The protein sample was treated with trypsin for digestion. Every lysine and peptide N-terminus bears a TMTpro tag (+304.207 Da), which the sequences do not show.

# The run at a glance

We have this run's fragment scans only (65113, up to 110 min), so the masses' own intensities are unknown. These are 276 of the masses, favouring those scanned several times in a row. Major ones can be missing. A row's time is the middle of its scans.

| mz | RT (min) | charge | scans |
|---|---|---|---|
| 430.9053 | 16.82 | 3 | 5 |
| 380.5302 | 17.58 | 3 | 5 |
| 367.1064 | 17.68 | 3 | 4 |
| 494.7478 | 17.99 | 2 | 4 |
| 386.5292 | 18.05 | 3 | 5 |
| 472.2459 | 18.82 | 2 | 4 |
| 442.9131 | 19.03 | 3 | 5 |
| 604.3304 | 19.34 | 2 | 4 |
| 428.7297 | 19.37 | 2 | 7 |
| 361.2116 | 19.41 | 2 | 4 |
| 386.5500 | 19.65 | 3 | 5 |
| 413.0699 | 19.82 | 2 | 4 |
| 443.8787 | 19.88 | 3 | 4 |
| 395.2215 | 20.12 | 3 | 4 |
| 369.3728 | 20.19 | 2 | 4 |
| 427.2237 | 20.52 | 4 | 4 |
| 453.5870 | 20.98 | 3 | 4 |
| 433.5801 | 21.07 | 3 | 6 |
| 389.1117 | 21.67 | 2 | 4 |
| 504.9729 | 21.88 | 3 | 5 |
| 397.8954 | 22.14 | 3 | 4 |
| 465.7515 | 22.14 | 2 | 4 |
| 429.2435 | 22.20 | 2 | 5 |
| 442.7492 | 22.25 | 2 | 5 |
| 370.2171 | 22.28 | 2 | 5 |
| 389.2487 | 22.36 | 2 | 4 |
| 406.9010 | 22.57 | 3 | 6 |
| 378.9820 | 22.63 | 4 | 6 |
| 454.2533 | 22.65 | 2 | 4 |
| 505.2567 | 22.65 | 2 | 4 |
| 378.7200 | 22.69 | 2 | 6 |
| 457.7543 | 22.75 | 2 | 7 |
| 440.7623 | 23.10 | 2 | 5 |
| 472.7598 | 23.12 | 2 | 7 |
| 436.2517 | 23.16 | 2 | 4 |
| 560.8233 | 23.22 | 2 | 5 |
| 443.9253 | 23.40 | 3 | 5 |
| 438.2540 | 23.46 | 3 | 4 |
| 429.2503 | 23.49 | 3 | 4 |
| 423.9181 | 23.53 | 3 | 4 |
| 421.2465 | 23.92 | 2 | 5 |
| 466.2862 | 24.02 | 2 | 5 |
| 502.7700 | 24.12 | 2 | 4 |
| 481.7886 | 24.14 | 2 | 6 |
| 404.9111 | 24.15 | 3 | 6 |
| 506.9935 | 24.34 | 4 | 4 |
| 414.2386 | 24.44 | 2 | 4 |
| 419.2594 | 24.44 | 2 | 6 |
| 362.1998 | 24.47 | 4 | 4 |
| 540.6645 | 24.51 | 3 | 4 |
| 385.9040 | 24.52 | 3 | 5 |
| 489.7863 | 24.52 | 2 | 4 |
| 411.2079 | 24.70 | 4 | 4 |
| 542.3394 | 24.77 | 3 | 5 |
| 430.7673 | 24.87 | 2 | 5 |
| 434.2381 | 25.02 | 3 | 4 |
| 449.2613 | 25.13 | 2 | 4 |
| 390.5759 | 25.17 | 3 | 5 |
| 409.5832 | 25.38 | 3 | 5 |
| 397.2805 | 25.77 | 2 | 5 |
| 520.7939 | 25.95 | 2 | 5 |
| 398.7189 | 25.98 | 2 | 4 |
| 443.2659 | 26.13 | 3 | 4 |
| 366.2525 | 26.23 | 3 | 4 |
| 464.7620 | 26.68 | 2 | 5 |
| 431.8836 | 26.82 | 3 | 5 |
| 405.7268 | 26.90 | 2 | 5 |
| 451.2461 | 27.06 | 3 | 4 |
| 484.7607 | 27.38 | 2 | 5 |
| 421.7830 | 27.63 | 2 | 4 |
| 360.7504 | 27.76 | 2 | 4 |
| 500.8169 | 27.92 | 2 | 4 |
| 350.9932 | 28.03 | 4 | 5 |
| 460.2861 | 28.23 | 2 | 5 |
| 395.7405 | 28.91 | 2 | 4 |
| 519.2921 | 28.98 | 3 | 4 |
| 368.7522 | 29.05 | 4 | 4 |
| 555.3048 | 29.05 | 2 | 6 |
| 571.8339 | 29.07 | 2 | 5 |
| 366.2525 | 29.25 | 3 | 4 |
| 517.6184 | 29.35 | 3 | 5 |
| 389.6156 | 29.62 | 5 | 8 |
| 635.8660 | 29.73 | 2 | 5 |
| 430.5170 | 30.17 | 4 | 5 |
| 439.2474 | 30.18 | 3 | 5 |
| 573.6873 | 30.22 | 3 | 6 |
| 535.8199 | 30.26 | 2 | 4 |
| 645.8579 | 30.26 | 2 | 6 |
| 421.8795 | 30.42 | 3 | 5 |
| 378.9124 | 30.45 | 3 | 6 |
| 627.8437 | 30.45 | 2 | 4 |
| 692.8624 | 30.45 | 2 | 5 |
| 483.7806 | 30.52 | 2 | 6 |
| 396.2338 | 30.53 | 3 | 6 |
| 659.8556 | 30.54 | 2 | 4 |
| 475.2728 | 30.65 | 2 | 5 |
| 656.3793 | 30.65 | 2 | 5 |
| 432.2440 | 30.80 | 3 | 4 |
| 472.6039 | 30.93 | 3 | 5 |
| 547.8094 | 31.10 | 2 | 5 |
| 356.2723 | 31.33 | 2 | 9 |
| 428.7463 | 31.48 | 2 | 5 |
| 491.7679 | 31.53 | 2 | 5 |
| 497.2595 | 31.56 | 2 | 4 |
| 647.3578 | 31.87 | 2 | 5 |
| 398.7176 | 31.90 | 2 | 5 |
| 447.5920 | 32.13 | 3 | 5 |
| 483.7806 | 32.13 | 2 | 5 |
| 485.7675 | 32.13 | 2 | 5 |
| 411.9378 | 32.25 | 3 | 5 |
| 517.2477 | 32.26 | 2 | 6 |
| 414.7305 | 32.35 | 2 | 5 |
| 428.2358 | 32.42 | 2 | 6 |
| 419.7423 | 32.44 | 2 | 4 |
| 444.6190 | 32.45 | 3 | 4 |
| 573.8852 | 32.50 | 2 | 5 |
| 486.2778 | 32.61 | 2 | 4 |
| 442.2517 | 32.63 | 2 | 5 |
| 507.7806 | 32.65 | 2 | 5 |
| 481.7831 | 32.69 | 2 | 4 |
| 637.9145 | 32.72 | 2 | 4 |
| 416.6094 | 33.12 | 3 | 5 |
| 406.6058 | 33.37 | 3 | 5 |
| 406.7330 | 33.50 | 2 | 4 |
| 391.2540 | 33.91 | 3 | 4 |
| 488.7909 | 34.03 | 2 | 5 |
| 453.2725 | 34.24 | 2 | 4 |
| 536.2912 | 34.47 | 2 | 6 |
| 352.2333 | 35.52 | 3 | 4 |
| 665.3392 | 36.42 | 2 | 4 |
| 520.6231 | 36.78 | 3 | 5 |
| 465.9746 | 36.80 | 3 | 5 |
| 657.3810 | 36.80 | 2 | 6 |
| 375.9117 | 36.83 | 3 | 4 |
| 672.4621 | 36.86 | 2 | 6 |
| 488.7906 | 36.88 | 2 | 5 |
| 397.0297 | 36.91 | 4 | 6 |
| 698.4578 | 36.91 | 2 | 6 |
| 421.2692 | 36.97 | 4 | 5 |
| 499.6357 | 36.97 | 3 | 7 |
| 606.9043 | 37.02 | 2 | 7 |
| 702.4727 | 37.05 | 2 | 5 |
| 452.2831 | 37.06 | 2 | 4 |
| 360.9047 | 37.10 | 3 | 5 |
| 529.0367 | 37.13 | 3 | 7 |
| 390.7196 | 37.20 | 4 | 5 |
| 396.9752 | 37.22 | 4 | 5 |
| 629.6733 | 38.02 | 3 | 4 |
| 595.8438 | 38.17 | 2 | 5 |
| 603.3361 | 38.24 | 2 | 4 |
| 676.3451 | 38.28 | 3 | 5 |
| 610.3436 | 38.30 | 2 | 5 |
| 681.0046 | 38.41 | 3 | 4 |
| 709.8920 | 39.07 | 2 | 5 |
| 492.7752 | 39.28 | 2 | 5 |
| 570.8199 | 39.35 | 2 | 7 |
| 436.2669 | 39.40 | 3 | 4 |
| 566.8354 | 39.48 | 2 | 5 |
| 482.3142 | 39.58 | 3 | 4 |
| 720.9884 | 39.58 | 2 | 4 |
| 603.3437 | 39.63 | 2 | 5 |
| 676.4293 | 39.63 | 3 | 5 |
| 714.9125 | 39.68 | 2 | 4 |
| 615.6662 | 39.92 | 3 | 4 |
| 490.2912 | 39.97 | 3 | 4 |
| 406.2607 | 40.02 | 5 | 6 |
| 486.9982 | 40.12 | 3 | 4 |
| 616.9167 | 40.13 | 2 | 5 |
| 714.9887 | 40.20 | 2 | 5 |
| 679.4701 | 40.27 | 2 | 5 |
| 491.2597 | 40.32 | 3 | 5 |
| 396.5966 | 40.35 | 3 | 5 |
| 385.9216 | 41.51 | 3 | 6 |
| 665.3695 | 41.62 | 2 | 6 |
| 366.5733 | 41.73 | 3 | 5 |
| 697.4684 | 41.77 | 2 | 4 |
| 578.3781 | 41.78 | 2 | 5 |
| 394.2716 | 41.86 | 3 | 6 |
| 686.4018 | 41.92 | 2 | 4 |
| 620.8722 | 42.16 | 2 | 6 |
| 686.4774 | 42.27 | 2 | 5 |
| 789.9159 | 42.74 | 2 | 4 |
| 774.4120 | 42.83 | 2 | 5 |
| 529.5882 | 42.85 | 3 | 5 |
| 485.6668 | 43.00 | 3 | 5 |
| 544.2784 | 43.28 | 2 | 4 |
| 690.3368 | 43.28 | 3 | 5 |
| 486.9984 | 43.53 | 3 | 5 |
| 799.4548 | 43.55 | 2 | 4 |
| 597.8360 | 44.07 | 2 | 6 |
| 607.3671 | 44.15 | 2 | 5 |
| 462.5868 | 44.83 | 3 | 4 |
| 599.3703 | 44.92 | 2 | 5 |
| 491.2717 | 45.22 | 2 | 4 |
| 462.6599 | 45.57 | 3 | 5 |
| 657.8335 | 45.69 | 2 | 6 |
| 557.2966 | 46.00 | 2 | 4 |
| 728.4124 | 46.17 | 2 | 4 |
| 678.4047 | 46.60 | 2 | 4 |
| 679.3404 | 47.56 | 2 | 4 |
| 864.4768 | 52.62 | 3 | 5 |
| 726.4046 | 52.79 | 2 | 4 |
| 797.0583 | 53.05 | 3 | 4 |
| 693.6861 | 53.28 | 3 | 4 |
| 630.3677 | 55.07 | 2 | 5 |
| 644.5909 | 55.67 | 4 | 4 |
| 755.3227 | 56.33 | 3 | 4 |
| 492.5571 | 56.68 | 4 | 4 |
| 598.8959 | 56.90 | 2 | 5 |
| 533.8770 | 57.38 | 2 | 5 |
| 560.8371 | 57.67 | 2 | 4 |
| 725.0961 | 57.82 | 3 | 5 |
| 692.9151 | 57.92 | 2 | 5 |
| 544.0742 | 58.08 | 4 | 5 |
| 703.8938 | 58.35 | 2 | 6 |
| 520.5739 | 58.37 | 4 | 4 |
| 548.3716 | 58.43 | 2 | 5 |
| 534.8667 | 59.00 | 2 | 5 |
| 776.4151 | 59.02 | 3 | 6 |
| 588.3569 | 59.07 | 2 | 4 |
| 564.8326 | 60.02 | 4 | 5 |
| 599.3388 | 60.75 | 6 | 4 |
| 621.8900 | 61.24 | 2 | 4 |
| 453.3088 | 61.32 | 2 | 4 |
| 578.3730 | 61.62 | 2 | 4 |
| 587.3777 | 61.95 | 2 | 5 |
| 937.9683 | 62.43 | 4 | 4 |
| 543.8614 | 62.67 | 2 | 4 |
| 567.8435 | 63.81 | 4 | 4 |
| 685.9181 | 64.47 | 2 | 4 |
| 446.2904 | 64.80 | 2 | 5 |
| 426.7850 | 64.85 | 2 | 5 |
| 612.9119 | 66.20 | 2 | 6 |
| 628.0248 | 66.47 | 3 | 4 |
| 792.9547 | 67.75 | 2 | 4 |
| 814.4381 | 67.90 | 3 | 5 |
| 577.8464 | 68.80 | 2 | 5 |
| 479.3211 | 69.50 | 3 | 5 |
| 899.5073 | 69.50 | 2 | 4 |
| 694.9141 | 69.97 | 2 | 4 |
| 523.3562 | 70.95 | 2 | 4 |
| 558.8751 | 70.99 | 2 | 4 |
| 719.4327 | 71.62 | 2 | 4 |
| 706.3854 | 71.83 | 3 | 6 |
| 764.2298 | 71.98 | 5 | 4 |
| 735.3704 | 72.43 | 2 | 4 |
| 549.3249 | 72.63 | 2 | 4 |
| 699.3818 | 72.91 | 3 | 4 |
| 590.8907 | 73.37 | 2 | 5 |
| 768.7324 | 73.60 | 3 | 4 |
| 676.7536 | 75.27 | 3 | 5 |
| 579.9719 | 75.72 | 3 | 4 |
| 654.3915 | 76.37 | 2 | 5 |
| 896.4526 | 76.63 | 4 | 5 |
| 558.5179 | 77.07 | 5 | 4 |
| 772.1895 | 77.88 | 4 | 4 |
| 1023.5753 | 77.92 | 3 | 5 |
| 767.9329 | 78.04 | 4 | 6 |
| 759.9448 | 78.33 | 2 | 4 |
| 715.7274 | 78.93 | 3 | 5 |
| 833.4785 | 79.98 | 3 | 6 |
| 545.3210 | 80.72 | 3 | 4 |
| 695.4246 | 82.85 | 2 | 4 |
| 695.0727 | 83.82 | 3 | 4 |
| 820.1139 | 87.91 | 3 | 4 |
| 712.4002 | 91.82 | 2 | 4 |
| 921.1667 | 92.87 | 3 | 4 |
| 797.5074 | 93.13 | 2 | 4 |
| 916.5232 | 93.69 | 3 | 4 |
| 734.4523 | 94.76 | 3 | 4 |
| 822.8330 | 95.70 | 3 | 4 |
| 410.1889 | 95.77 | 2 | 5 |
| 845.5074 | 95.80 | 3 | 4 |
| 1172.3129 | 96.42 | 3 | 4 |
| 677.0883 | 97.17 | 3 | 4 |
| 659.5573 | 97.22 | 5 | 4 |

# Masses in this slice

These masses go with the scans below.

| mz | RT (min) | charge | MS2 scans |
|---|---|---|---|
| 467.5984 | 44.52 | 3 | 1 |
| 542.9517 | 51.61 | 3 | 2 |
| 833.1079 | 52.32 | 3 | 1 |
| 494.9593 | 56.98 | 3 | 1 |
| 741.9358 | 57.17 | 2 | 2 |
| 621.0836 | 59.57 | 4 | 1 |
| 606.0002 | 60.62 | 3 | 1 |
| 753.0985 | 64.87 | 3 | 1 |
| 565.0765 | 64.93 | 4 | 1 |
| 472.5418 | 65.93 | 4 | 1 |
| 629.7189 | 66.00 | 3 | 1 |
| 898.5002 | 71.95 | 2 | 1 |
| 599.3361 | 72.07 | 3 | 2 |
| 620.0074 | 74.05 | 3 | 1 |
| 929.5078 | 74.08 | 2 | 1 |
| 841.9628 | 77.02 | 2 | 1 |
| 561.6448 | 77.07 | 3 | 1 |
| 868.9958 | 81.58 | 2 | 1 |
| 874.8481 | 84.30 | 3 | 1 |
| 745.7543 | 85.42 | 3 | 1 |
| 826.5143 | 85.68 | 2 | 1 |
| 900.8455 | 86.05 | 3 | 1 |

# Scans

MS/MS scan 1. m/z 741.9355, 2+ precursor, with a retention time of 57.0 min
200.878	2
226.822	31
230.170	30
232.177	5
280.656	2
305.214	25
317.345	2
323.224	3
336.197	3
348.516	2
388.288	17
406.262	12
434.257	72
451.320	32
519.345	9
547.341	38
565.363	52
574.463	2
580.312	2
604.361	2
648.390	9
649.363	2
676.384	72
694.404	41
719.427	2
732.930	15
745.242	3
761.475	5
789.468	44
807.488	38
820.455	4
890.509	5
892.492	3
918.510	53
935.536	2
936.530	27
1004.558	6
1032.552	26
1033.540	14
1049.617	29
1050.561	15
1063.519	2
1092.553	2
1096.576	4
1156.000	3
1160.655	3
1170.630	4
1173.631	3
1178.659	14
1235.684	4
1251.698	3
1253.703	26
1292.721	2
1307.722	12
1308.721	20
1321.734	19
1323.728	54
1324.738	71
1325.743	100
Fragment matches:
305.214 → intact tag
406.262 → a1
434.257 → b1
451.320 → y1
519.345 → a2
547.341 → b2
565.363 → y2
648.390 → a3
676.384 → b3
694.404 → y3
732.930 → precursor-H2O²⁺
761.475 → a4
789.468 → b4
807.488 → y4
890.509 → a5
918.510 → b5
936.530 → y5
1004.558 → a6
1032.552 → b6
1049.617 → y6
Peptide: EIELENK
Estimated confidence: 99%
Competing matches: none in contention

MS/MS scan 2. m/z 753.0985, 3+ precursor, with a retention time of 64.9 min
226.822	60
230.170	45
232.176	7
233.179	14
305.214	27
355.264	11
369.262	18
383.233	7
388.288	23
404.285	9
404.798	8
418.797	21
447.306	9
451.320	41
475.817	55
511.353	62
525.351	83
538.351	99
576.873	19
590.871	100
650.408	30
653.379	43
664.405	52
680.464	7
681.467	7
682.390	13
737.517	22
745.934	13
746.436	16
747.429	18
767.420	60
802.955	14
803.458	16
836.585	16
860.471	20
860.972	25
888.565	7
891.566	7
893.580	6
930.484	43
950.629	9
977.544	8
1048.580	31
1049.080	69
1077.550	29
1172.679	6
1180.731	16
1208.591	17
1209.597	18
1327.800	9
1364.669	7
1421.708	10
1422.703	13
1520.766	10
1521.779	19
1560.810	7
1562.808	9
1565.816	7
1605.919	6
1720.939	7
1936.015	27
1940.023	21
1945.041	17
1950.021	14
Fragment matches:
305.214 → intact tag
369.262 → b1²⁺
418.797 → b2²⁺
447.306 → b3²⁺
451.320 → y1
475.817 → b4²⁺
525.351 → b5²⁺
538.351 → y2
590.871 → b6²⁺
653.379 → y3
664.405 → b7²⁺
737.517 → b1
745.934 → b8²⁺
746.436 → b8²⁺ iso1
747.429 → precursor-NH3³⁺
767.420 → y4
802.955 → b9²⁺
803.458 → b9²⁺ iso1
836.585 → b2
860.471 → b10²⁺
860.972 → b10²⁺ iso1
930.484 → y5
950.629 → b4
1077.550 → y6
1180.731 → b6
1208.591 → y7
1209.597 → y7 iso1
1327.800 → b7
1421.708 → y10
1422.703 → y10 iso1
1520.766 → y11
Peptide: KVGGVMFYNDSK
Estimated confidence: 99%
Competing matches: none in contention

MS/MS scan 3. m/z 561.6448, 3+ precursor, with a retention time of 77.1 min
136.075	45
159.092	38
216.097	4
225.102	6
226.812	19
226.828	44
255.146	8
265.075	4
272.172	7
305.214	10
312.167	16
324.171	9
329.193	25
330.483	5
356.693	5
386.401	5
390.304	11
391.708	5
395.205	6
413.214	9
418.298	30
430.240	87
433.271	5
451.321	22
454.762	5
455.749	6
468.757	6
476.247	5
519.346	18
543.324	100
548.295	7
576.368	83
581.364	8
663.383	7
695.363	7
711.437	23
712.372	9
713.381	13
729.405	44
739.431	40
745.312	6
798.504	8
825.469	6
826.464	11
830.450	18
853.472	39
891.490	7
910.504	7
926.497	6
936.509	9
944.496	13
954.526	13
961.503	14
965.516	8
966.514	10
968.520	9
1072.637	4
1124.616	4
Fragment matches:
136.075 → Y immonium
159.092 → W immonium
216.097 → internal-NT
255.146 → y2-NH3
272.172 → y2
305.214 → intact tag
312.167 → y3-NH3
329.193 → y3
356.693 → y6-NH3²⁺
390.304 → a1
413.214 → y4-NH3
418.298 → b1
430.240 → y4
519.346 → b2
543.324 → y5
576.368 → b3
711.437 → a4
712.372 → y6-NH3
729.405 → y6
739.431 → b4
830.450 → y7
853.472 → b5
936.509 → b6-H2O
944.496 → y8
954.526 → b6
Peptide: LTGYNTWLTGPR
Estimated confidence: 99%
Competing matches: none in contention

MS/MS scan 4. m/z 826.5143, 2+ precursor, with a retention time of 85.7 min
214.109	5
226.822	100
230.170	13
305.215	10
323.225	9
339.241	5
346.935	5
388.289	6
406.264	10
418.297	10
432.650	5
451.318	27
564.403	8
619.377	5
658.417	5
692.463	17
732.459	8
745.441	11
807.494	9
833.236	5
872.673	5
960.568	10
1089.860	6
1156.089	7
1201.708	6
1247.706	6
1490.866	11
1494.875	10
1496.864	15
Fragment matches:
305.215 → intact tag
418.297 → b1
451.318 → y1
564.403 → y2
619.377 → b3
692.463 → y4
732.459 → b4
807.494 → y5
960.568 → b6
1201.708 → b9
Peptide: LNSLLDGALK
Estimated confidence: 99%
Competing matches: none in contention

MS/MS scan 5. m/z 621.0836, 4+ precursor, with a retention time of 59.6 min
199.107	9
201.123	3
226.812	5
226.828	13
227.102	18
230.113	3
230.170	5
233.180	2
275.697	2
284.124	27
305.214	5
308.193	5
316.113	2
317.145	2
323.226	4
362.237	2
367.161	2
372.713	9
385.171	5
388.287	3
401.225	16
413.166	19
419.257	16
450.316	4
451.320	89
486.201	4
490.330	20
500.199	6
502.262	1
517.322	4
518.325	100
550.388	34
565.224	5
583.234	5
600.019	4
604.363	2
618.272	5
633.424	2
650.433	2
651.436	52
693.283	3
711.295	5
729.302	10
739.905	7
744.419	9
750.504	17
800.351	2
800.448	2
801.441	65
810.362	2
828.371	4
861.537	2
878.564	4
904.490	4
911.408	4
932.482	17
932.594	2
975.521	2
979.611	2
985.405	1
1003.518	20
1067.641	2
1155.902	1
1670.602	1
Fragment matches:
199.107 → internal-PE-CO
201.123 → internal-VT
227.102 → internal-PE
230.113 → internal-TQ
275.697 → y2²⁺
284.124 → internal-PEG
305.214 → intact tag
316.113 → internal-EGE
317.145 → internal-STQ
362.237 → b1
413.166 → internal-PEGE
419.257 → b2
451.320 → y1
486.201 → internal-PEGMA
490.330 → a3
500.199 → internal-PEGES
518.325 → b3
550.388 → y2
633.424 → y3-H2O
651.436 → y3
739.905 → y11²⁺
744.419 → b5
750.504 → y4
801.441 → b6
861.537 → y5-NH3
878.564 → y5
904.490 → a7
932.482 → b7
975.521 → a8
979.611 → y6
1003.518 → b8
Peptide: GGVPEGMAPEGESTQVTVK
Estimated confidence: 99%
Competing matches: none in contention

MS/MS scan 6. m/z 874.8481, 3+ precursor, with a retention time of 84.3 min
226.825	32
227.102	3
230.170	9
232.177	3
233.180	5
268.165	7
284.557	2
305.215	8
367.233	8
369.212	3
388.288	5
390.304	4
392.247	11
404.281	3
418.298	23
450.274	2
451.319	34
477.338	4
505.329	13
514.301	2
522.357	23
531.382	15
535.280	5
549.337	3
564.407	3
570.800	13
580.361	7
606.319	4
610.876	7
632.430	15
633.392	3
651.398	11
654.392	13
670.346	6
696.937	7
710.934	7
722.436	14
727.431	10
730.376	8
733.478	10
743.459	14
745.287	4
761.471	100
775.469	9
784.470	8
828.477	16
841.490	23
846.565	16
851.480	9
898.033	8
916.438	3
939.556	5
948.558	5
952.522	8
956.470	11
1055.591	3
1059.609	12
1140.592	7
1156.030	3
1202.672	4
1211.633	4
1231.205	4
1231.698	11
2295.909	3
Fragment matches:
305.215 → intact tag
392.247 → b1
451.319 → y1
477.338 → a2
505.329 → b2
580.361 → y2
610.876 → b6²⁺
654.392 → b7²⁺
710.934 → b8²⁺
727.431 → y3
775.469 → b9-H2O²⁺
784.470 → b9²⁺
828.477 → y4
841.490 → b10²⁺
898.033 → b11²⁺
939.556 → b12-H2O²⁺
948.558 → b12²⁺
1059.609 → y13²⁺
1202.672 → y7
Peptide: SIPKGESIFNITFEK
Estimated confidence: 99%
Competing matches: none in contention

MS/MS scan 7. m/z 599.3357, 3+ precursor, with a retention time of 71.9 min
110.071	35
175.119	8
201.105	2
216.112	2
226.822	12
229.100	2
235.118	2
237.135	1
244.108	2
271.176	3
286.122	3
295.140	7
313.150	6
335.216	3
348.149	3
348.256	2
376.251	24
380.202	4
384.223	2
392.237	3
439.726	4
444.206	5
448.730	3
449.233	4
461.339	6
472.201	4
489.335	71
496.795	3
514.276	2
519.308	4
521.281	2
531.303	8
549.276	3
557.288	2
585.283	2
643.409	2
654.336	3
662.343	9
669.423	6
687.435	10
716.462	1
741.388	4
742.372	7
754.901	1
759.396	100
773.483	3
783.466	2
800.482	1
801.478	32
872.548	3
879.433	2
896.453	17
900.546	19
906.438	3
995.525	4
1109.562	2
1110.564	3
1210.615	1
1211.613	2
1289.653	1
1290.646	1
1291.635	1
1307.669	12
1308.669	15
Fragment matches:
110.071 → H immonium
175.119 → y1
201.105 → internal-PM-CO
216.112 → internal-GW-CO
229.100 → internal-PM
235.118 → internal-HP
237.135 → internal-VH
244.108 → internal-GW
271.176 → y2-NH3
286.122 → internal-PMG
295.140 → internal-PTN-H2O
313.150 → internal-PTN
348.256 → a1
376.251 → b1
380.202 → y6²⁺
448.730 → y7²⁺
461.339 → a2
472.201 → internal-PMGW
489.335 → b2
514.276 → y4-NH3
519.308 → b7²⁺
531.303 → y4
549.276 → internal-PTNVH
585.283 → internal-PMGWL
654.336 → y11²⁺
662.343 → y5
669.423 → b4-H2O
687.435 → b4
742.372 → y6-NH3
754.901 → b11²⁺
759.396 → y6
773.483 → a5
783.466 → b5-H2O
801.478 → b5
872.548 → a6
879.433 → y7-NH3
896.453 → y7
900.546 → b6
995.525 → y8
1109.562 → y9
1110.564 → y9 iso1
1210.615 → y10
1211.613 → y10 iso1
1289.653 → y11-H2O
1290.646 → y11-NH3
1307.669 → y11
1308.669 → y11 iso1
Peptide: AIPTNVHPMGWLR
Estimated confidence: 99%
Competing matches: none in contention

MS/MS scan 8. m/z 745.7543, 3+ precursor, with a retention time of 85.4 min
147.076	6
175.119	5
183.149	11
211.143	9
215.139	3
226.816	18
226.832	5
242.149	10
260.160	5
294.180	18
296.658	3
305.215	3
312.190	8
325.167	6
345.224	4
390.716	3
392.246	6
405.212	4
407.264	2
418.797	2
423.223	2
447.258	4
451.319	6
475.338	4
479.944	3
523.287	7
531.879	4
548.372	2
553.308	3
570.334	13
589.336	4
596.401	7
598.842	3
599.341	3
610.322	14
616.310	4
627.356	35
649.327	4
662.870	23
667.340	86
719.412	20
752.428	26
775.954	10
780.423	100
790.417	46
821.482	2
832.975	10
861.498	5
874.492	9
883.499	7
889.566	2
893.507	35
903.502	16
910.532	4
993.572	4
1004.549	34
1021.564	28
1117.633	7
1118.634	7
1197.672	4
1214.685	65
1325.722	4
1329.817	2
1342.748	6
Fragment matches:
175.119 → y1
183.149 → internal-PL-CO
211.143 → internal-PL
215.139 → internal-LT
242.149 → internal-IQ
294.180 → internal-PLT-H2O
305.215 → intact tag
312.190 → internal-PLT
345.224 → y3
392.246 → b1
523.287 → b2
553.308 → y5-NH3
570.334 → y5
598.842 → y11-H2O²⁺
599.341 → y11-H2O²⁺ iso1
610.322 → b3
627.356 → y6
649.327 → b4-H2O
662.870 → y12-H2O²⁺
667.340 → b4
719.412 → y13-H2O²⁺
752.428 → a5
775.954 → y14-H2O²⁺
780.423 → b5
790.417 → y7
893.507 → b6
903.502 → y8
993.572 → a7
1004.549 → y9
1021.564 → b7
1117.633 → y10
1118.634 → y10 iso1
1214.685 → y11
1325.722 → y12-NH3
1342.748 → y12
Peptide: SMSGIIQPLTIYGPQGIR
Estimated confidence: 99%
Competing matches: none in contention

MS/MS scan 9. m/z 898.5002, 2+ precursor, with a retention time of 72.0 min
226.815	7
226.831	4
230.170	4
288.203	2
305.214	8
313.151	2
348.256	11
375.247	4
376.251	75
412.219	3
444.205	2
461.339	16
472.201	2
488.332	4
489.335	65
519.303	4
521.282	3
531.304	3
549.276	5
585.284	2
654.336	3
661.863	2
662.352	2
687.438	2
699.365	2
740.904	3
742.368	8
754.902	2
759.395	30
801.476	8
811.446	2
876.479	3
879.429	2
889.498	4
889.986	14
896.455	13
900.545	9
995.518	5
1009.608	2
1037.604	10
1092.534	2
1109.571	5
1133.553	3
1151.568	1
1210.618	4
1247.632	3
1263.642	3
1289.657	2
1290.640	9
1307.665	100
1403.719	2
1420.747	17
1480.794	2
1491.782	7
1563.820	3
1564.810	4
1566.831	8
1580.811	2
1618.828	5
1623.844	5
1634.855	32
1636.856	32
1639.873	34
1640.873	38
The same neutral mass as scan 7, at another charge and at about the same time. Shared peaks include that scan's y4, y6, y7, y8, y9, y10, y11 and y11²⁺.
Fragment matches:
288.203 → y2
305.214 → intact tag
313.151 → internal-PTN
348.256 → a1
376.251 → b1
412.219 → internal-PTNV
461.339 → a2
472.201 → internal-PMGW
489.335 → b2
519.303 → b7²⁺
531.304 → y4
549.276 → internal-PTNVH
585.284 → internal-PMGWL
654.336 → y11²⁺
661.863 → b10²⁺
687.438 → b4
742.368 → y6-NH3
754.902 → b11²⁺
759.395 → y6
801.476 → b5
811.446 → b12²⁺
879.429 → y7-NH3
889.498 → precursor-H2O²⁺
889.986 → precursor-NH3²⁺
896.455 → y7
900.545 → b6
995.518 → y8
1009.608 → a7
1037.604 → b7
1092.534 → y9-NH3
1109.571 → y9
1210.618 → y10
1289.657 → y11-H2O
1290.640 → y11-NH3
1307.665 → y11
1403.719 → y12-NH3
1420.747 → y12
1491.782 → b11-NH3
Peptide: AIPTNVHPMGWLR
Estimated confidence: 99%
Competing matches: none in contention

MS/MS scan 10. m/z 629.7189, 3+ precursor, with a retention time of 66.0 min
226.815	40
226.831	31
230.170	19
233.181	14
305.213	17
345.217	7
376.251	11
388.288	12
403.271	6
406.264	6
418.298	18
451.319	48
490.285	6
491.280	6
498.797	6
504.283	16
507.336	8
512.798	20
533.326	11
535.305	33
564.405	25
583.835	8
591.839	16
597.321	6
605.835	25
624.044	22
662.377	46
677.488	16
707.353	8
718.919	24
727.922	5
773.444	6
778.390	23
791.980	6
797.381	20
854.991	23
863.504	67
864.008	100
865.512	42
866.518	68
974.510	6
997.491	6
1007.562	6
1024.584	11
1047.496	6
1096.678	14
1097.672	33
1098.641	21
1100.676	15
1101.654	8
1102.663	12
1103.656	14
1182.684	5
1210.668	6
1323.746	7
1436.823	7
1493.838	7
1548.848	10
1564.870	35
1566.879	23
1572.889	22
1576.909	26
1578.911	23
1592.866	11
Fragment matches:
305.213 → intact tag
345.217 → b3²⁺
418.298 → b1
451.319 → y1
504.283 → b6-NH3²⁺
512.798 → b6²⁺
533.326 → b2
564.405 → y2
597.321 → b7-NH3²⁺
605.835 → b7²⁺
624.044 → precursor-NH3³⁺
662.377 → b8²⁺
677.488 → y3
718.919 → b9²⁺
773.444 → b4-NH3
1007.562 → b6-NH3
1024.584 → b6
1097.672 → y6
1210.668 → b7
1323.746 → b8
1436.823 → b9
Peptide: IDRTPHWLIK
Estimated confidence: 99%
Competing matches: none in contention

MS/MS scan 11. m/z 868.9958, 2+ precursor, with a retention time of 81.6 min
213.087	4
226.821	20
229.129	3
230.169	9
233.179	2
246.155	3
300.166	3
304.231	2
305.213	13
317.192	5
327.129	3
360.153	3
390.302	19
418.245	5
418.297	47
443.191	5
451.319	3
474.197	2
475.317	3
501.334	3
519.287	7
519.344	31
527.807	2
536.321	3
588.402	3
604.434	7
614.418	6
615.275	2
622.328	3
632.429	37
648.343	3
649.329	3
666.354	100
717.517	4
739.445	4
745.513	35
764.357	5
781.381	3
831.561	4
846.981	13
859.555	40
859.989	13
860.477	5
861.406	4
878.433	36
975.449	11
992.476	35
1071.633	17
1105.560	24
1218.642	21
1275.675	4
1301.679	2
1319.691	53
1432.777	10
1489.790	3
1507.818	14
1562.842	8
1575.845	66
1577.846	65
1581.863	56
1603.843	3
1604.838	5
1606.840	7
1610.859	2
Fragment matches:
213.087 → internal-PD
229.129 → y2-NH3
246.155 → y2
300.166 → y3-NH3
305.213 → intact tag
317.192 → y3
327.129 → internal-NPD
360.153 → internal-PDF
390.302 → a1
418.297 → b1
474.197 → internal-NPDF
501.334 → b2-H2O
519.287 → y5
519.344 → b2
604.434 → a3
614.418 → b3-H2O
632.429 → b3
648.343 → y6-H2O
649.329 → y6-NH3
666.354 → y6
717.517 → a4
745.513 → b4
764.357 → y7-NH3
781.381 → y7
831.561 → a5
859.555 → b5
859.989 → precursor-H2O²⁺
860.477 → precursor-NH3²⁺
861.406 → y8-NH3
878.433 → y8
975.449 → y9-NH3
992.476 → y9
1071.633 → b7
1105.560 → y10
1218.642 → y11
1301.679 → y12-H2O
1319.691 → y12
Peptide: LTLINPDFTTAAR
Estimated confidence: 99%
Competing matches: none in contention

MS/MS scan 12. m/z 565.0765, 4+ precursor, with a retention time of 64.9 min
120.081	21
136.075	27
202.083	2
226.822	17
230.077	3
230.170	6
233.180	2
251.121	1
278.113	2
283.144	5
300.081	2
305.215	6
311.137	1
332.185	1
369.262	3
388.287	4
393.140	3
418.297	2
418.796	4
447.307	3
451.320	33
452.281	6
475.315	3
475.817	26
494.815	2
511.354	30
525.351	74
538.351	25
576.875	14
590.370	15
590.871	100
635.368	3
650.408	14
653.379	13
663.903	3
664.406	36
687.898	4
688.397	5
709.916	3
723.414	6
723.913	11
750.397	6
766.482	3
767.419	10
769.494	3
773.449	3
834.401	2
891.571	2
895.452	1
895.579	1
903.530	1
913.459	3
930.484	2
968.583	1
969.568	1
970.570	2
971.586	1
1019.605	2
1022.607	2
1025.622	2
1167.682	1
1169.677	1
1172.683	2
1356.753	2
The same neutral mass as scan 2, in a different charge state and at about the same time. Recurring here: scan 2's b5²⁺, b6²⁺, b7²⁺, y1, y2, y3, y4 and y5.
Fragment matches:
120.081 → F immonium
136.075 → Y immonium
202.083 → internal-ND-CO
230.077 → internal-ND
278.113 → internal-YN
283.144 → internal-FY-CO
305.215 → intact tag
311.137 → internal-FY
369.262 → b1²⁺
393.140 → internal-YND
418.796 → b2²⁺
447.307 → b3²⁺
451.320 → y1
475.817 → b4²⁺
525.351 → b5²⁺
538.351 → y2
590.871 → b6²⁺
635.368 → y3-H2O
653.379 → y3
664.406 → b7²⁺
750.397 → y4-NH3
767.419 → y4
913.459 → y5-NH3
930.484 → y5
Peptide: KVGGVMFYNDSK
Estimated confidence: 99%
Competing matches: none in contention

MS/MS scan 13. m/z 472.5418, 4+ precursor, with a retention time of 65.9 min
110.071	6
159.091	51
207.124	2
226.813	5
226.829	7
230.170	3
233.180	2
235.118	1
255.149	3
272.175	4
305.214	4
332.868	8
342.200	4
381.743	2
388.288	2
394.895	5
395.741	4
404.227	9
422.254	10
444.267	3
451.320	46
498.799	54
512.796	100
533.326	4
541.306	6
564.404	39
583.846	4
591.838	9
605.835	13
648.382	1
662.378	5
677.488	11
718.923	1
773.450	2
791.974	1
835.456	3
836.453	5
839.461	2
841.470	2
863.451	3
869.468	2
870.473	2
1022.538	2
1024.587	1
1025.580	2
The same neutral mass as scan 10, at another charge and at about the same time. The peaks in common include scan 10's b6, b6²⁺, b7²⁺, b8²⁺, b9²⁺, y1, y2 and y3.
Fragment matches:
110.071 → H immonium
159.091 → W immonium
207.124 → internal-PH-CO
235.118 → internal-PH
305.214 → intact tag
342.200 → b6³⁺
395.741 → b4²⁺
404.227 → b7³⁺
444.267 → b5²⁺
451.320 → y1
512.796 → b6²⁺
533.326 → b2
564.404 → y2
605.835 → b7²⁺
662.378 → b8²⁺
677.488 → y3
718.923 → b9²⁺
773.450 → b4-NH3
1024.587 → b6
Peptide: IDRTPHWLIK
Estimated confidence: 99%
Competing matches: none in contention

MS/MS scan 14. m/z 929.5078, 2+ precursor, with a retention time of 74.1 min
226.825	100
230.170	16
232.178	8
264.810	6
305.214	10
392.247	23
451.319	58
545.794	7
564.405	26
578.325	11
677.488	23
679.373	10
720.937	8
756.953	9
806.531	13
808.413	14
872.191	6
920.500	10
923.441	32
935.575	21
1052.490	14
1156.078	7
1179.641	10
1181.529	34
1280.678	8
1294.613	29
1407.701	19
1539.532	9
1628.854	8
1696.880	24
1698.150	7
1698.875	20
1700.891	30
Fragment matches:
305.214 → intact tag
392.247 → b1
451.319 → y1
564.405 → y2
578.325 → b2
677.488 → y3
679.373 → b3
806.531 → y4
808.413 → b4
920.500 → precursor-H2O²⁺
923.441 → b5
935.575 → y5
1052.490 → b6
1179.641 → y7
1181.529 → b7
1280.678 → y8
1294.613 → b8
1407.701 → b9
Peptide: SWTEDEELLK
Estimated confidence: 99%
Competing matches: none in contention

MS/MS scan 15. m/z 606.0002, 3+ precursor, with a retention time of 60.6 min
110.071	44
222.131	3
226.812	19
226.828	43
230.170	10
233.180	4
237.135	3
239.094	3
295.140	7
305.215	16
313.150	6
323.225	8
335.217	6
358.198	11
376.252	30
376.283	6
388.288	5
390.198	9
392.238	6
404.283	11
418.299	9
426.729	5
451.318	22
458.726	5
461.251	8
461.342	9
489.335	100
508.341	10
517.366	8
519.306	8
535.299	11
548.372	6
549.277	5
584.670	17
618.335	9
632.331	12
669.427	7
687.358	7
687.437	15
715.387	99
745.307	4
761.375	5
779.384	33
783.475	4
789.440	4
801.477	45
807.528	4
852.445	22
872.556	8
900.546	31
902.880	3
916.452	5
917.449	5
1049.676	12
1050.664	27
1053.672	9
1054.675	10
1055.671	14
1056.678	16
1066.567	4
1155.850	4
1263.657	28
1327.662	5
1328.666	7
Compared with scan 9, this peptide measures about 19.99 Da heavier. The peaks in common include scan 9's b1, b2, b4, b5, b6 and b7²⁺. Shifted by that mass: that scan's y6 to 779.384, y7 to 916.452, y11 to 1327.662.
Fragment matches:
110.071 → H immonium
295.140 → internal-PTN-H2O
305.215 → intact tag
313.150 → internal-PTN
358.198 → y6-CH4SO²⁺
376.252 → b1
390.198 → y6²⁺
426.729 → y7-CH4SO²⁺
458.726 → y7²⁺
461.251 → y3-NH3
461.342 → a2
489.335 → b2
519.306 → b7²⁺
535.299 → y4
549.277 → internal-PTNVH
584.670 → precursor-CH4SO³⁺
618.335 → y5-CH4SO
669.427 → b4-H2O
687.437 → b4
715.387 → y6-CH4SO
779.384 → y6
783.475 → b5-H2O
801.477 → b5
852.445 → y7-CH4SO
872.556 → a6
900.546 → b6
916.452 → y7
917.449 → y7 iso1
1263.657 → y11-CH4SO
1327.662 → y11
1328.666 → y11 iso1
Peptide: AIPTNVHPM(ox)GW(kyn)LR
Estimated confidence: 85%
Competing matches: none in contention

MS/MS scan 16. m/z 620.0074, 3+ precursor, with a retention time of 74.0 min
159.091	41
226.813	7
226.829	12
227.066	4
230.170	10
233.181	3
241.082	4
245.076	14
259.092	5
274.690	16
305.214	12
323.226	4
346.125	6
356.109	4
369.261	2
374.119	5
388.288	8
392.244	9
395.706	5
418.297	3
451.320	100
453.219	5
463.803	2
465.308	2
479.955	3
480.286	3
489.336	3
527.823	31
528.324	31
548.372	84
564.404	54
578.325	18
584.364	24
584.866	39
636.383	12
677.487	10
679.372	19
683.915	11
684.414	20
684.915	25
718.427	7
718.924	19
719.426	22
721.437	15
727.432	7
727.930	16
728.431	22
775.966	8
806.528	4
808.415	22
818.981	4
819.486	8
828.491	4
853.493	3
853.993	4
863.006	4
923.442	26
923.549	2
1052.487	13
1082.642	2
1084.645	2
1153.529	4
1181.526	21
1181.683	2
The same neutral mass as scan 14, at another charge and at about the same time. Recurring here: that scan's b4, b5, b6, b7, y1, y2, y3 and y4.
Fragment matches:
159.091 → W immonium
305.214 → intact tag
346.125 → internal-TED
356.109 → internal-EDE-H2O
374.119 → internal-EDE
392.244 → b1
451.320 → y1
564.404 → y2
578.325 → b2
677.487 → y3
679.372 → b3
806.528 → y4
808.415 → b4
923.442 → b5
1052.487 → b6
1153.529 → a7
1181.526 → b7
Peptide: SWTEDEELLK
Estimated confidence: 99%
Competing matches: none in contention

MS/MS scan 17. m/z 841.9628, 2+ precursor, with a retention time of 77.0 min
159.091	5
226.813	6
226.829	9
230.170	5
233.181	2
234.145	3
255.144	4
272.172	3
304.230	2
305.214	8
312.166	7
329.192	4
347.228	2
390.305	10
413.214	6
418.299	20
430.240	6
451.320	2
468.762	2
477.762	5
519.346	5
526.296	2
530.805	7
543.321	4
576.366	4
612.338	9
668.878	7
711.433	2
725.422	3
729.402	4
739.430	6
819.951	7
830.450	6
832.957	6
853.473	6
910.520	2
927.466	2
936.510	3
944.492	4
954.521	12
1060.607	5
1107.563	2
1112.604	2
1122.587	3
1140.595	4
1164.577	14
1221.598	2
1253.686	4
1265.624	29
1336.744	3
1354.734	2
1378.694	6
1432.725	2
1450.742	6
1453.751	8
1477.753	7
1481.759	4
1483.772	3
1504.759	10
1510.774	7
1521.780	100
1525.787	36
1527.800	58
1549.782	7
Same neutral mass as scan 3, in a different charge state and at about the same time. Recurring here: scan 3's b6, y2, y3, y4, y5, y6, y7 and y8.
Fragment matches:
159.091 → W immonium
255.144 → y2-NH3
272.172 → y2
305.214 → intact tag
312.166 → y3-NH3
329.192 → y3
390.305 → a1
413.214 → y4-NH3
418.299 → b1
430.240 → y4
519.346 → b2
526.296 → y5-NH3
543.321 → y5
576.366 → b3
711.433 → a4
729.402 → y6
739.430 → b4
830.450 → y7
832.957 → precursor-H2O²⁺
853.473 → b5
927.466 → y8-NH3
936.510 → b6-H2O
944.492 → y8
954.521 → b6
1107.563 → y9
1112.604 → a7
1122.587 → b7-H2O
1140.595 → b7
1164.577 → y10
1253.686 → b8
1265.624 → y11
1354.734 → b9
Peptide: LTGYNTWLTGPR
Estimated confidence: 99%
Competing matches: none in contention

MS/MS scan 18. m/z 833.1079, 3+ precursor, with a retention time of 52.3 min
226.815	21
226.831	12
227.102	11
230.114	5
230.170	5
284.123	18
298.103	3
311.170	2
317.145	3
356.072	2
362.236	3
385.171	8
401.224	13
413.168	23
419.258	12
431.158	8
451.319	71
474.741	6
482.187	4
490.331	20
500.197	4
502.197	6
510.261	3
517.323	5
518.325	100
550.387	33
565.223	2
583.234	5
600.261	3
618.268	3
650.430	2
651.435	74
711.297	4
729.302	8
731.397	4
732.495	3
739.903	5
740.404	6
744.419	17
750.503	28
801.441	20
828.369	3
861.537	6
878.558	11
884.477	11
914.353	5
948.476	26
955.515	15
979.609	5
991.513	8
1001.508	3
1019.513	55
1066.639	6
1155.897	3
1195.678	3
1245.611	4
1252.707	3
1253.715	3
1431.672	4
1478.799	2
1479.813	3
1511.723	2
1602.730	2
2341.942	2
Relative to scan 5, the neutral mass is about 16.00 Da heavier. Shared peaks include that scan's b6, y1, y2, y3, y4, y5, y6 and y11²⁺. Moved by the same mass: that scan's b7 to 948.476, b8 to 1019.513.
Fragment matches:
227.102 → internal-PE
230.114 → internal-TQ
284.123 → internal-PEG
317.145 → internal-STQ
362.236 → b1
413.168 → internal-PEGE
419.258 → b2
431.158 → internal-PEGM(ox)
451.319 → y1
490.331 → a3
500.197 → internal-PEGES
502.197 → internal-PEGM(ox)A
518.325 → b3
550.387 → y2
651.435 → y3
731.397 → y11-NH3²⁺
732.495 → y4-H2O
739.903 → y11²⁺
740.404 → y11²⁺ iso1
744.419 → b5
750.503 → y4
801.441 → b6
861.537 → y5-NH3
878.558 → y5
884.477 → b7-CH4SO
948.476 → b7
955.515 → b8-CH4SO
979.609 → y6
991.513 → a8
1001.508 → b8-H2O
1019.513 → b8
1066.639 → y7
1195.678 → y8
1245.611 → b10
1252.707 → y9
1253.715 → y9 iso1
1431.672 → b12
1478.799 → y11
1479.813 → y11 iso1
Peptide: GGVPEGM(ox)APEGESTQVTVK
Estimated confidence: 99%
Competing matches: none in contention

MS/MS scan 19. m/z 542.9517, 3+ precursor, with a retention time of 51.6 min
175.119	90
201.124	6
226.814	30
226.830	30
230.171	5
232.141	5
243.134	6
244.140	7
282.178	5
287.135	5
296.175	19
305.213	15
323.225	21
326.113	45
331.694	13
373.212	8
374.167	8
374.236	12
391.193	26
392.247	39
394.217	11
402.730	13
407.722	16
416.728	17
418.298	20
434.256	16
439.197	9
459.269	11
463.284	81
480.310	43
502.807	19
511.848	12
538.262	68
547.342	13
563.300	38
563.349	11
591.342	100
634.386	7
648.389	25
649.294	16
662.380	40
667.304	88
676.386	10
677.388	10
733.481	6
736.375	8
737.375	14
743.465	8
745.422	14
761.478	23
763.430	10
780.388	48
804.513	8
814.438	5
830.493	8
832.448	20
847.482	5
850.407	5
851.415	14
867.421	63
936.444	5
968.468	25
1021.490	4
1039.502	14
Fragment matches:
175.119 → y1
232.141 → y2
305.213 → intact tag
434.256 → b1
459.269 → y4
563.300 → b2
648.389 → a3
676.386 → b3
736.375 → y7
Peptide: EELTNGGYNIGR
Estimated confidence: 90%
Competing matches: none in contention

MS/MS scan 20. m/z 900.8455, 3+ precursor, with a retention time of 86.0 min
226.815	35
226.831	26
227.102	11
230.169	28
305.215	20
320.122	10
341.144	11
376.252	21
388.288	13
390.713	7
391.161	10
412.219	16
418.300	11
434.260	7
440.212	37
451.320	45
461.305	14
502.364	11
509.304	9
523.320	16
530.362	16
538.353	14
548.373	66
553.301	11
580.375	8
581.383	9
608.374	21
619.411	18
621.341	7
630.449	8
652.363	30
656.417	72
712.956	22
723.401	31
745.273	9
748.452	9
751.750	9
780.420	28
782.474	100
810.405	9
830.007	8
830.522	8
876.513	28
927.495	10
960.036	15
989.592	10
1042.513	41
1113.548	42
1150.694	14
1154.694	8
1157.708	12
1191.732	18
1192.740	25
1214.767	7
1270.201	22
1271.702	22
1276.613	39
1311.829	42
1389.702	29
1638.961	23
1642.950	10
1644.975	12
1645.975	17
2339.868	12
Fragment matches:
305.215 → intact tag
320.122 → internal-GFD
376.252 → b1
391.161 → internal-AGFD
451.320 → y1
502.364 → internal-PK-CO
523.320 → b2
530.362 → internal-PK
538.353 → y2
652.363 → b3
656.417 → y6²⁺
712.956 → y7²⁺
723.401 → b4
780.420 → b5
782.474 → y4
830.007 → y9²⁺
927.495 → b6
960.036 → b12²⁺
1042.513 → b7
1113.548 → b8
1214.767 → y5
1276.613 → b9
1311.829 → y6
1389.702 → b10
Peptide: AFEAGFDAYLPKPFSK
Estimated confidence: 99%
Competing matches: none in contention

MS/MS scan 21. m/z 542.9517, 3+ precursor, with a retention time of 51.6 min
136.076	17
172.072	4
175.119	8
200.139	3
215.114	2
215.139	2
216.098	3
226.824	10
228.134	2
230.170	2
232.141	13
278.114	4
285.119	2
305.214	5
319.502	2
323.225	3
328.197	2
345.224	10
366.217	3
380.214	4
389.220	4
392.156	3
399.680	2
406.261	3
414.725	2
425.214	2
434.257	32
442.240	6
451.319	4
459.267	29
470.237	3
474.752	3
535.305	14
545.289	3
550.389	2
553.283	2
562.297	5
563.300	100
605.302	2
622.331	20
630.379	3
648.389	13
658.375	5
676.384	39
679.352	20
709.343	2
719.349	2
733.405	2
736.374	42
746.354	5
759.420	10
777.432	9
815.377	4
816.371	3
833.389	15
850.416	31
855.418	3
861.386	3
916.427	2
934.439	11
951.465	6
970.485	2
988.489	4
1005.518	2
Same precursor as scan 19 and at about the same time. Shared peaks include that scan's b1, b2, b3, y1, y2, y4 and y7.
Fragment matches:
136.076 → Y immonium
172.072 → internal-NG
175.119 → y1
200.139 → internal-NI-CO
215.114 → y2-NH3
215.139 → internal-LT
216.098 → internal-TN
228.134 → internal-NI
232.141 → y2
278.114 → internal-YN
305.214 → intact tag
328.197 → y3-NH3
345.224 → y3
392.156 → internal-NGGY
406.261 → a1
434.257 → b1
442.240 → y4-NH3
459.267 → y4
535.305 → a2
545.289 → b2-H2O
563.300 → b2
605.302 → y5-NH3
622.331 → y5
648.389 → a3
658.375 → b3-H2O
676.384 → b3
679.352 → y6
719.349 → y7-NH3
736.374 → y7
759.420 → b4-H2O
777.432 → b4
833.389 → y8-NH3
850.416 → y8
934.439 → y9-NH3
951.465 → y9
988.489 → b7-NH3
1005.518 → b7
Peptide: EELTNGGYNIGR
Estimated confidence: 99%
Competing matches: none in contention

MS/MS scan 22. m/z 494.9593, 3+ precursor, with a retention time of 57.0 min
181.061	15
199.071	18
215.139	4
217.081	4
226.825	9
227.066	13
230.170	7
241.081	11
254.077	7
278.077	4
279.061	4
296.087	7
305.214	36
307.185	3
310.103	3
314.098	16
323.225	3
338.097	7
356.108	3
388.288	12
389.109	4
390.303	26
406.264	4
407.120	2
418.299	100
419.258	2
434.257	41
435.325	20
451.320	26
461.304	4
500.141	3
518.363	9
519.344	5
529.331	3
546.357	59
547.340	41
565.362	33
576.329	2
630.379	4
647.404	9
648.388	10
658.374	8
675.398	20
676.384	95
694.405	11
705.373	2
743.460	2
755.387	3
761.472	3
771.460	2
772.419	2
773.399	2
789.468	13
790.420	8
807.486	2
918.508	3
Same neutral mass as scan 1, in a different charge state and at about the same time. The peaks in common include that scan's b2, b3, b4, b5, y1, y2, y3 and y4.
Fragment matches:
305.214 → intact tag
406.264 → a1
434.257 → b1
451.320 → y1
519.344 → a2
529.331 → b2-H2O
547.340 → b2
565.362 → y2
648.388 → a3
658.374 → b3-H2O
676.384 → b3
694.405 → y3
761.472 → a4
771.460 → b4-H2O
789.468 → b4
807.486 → y4
918.508 → b5
Peptide: EIELENK
Estimated confidence: 99%
Competing matches: none in contention

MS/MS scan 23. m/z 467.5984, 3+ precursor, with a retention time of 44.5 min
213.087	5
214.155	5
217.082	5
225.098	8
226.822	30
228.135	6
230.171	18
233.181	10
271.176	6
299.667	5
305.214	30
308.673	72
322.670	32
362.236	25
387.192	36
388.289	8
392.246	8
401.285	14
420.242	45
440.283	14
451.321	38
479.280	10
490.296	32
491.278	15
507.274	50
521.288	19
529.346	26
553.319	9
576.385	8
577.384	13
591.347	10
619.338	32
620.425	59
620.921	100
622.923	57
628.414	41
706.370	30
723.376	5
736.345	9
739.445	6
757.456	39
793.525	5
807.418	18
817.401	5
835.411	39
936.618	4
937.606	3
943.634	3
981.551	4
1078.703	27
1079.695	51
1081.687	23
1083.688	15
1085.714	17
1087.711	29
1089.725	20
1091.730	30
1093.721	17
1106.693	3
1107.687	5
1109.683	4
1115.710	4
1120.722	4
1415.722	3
Fragment matches:
271.176 → y2-NH3
305.214 → intact tag
322.670 → b3²⁺
387.192 → b4²⁺
392.246 → a1
401.285 → y3
420.242 → b1
479.280 → a2
491.278 → y8²⁺
507.274 → b2
529.346 → y4
628.414 → y5
739.445 → y6-H2O
757.456 → y6
981.551 → y8
Peptide: DSHEVQLIR
Estimated confidence: 99%
Competing matches: none in contention

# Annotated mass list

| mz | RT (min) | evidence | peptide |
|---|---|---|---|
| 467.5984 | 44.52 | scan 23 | DSHEVQLIR |
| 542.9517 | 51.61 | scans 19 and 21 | EELTNGGYNIGR |
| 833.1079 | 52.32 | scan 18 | GGVPEGM(ox)APEGESTQVTVK |
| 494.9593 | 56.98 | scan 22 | EIELENK |
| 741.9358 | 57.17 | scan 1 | EIELENK |
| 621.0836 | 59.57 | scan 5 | GGVPEGMAPEGESTQVTVK |
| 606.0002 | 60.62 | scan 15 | AIPTNVHPM(ox)GW(kyn)LR |
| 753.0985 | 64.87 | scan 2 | KVGGVMFYNDSK |
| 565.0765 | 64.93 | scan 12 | KVGGVMFYNDSK |
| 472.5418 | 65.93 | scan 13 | IDRTPHWLIK |
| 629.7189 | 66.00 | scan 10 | IDRTPHWLIK |
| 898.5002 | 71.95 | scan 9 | AIPTNVHPMGWLR |
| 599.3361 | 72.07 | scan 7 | AIPTNVHPMGWLR |
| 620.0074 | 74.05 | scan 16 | SWTEDEELLK |
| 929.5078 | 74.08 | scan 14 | SWTEDEELLK |
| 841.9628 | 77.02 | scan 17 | LTGYNTWLTGPR |
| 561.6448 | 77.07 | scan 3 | LTGYNTWLTGPR |
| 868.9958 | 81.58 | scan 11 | LTLINPDFTTAAR |
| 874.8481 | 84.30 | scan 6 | SIPKGESIFNITFEK |
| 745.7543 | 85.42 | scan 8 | SMSGIIQPLTIYGPQGIR |
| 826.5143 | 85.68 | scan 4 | LNSLLDGALK |
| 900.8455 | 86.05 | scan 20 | AFEAGFDAYLPKPFSK |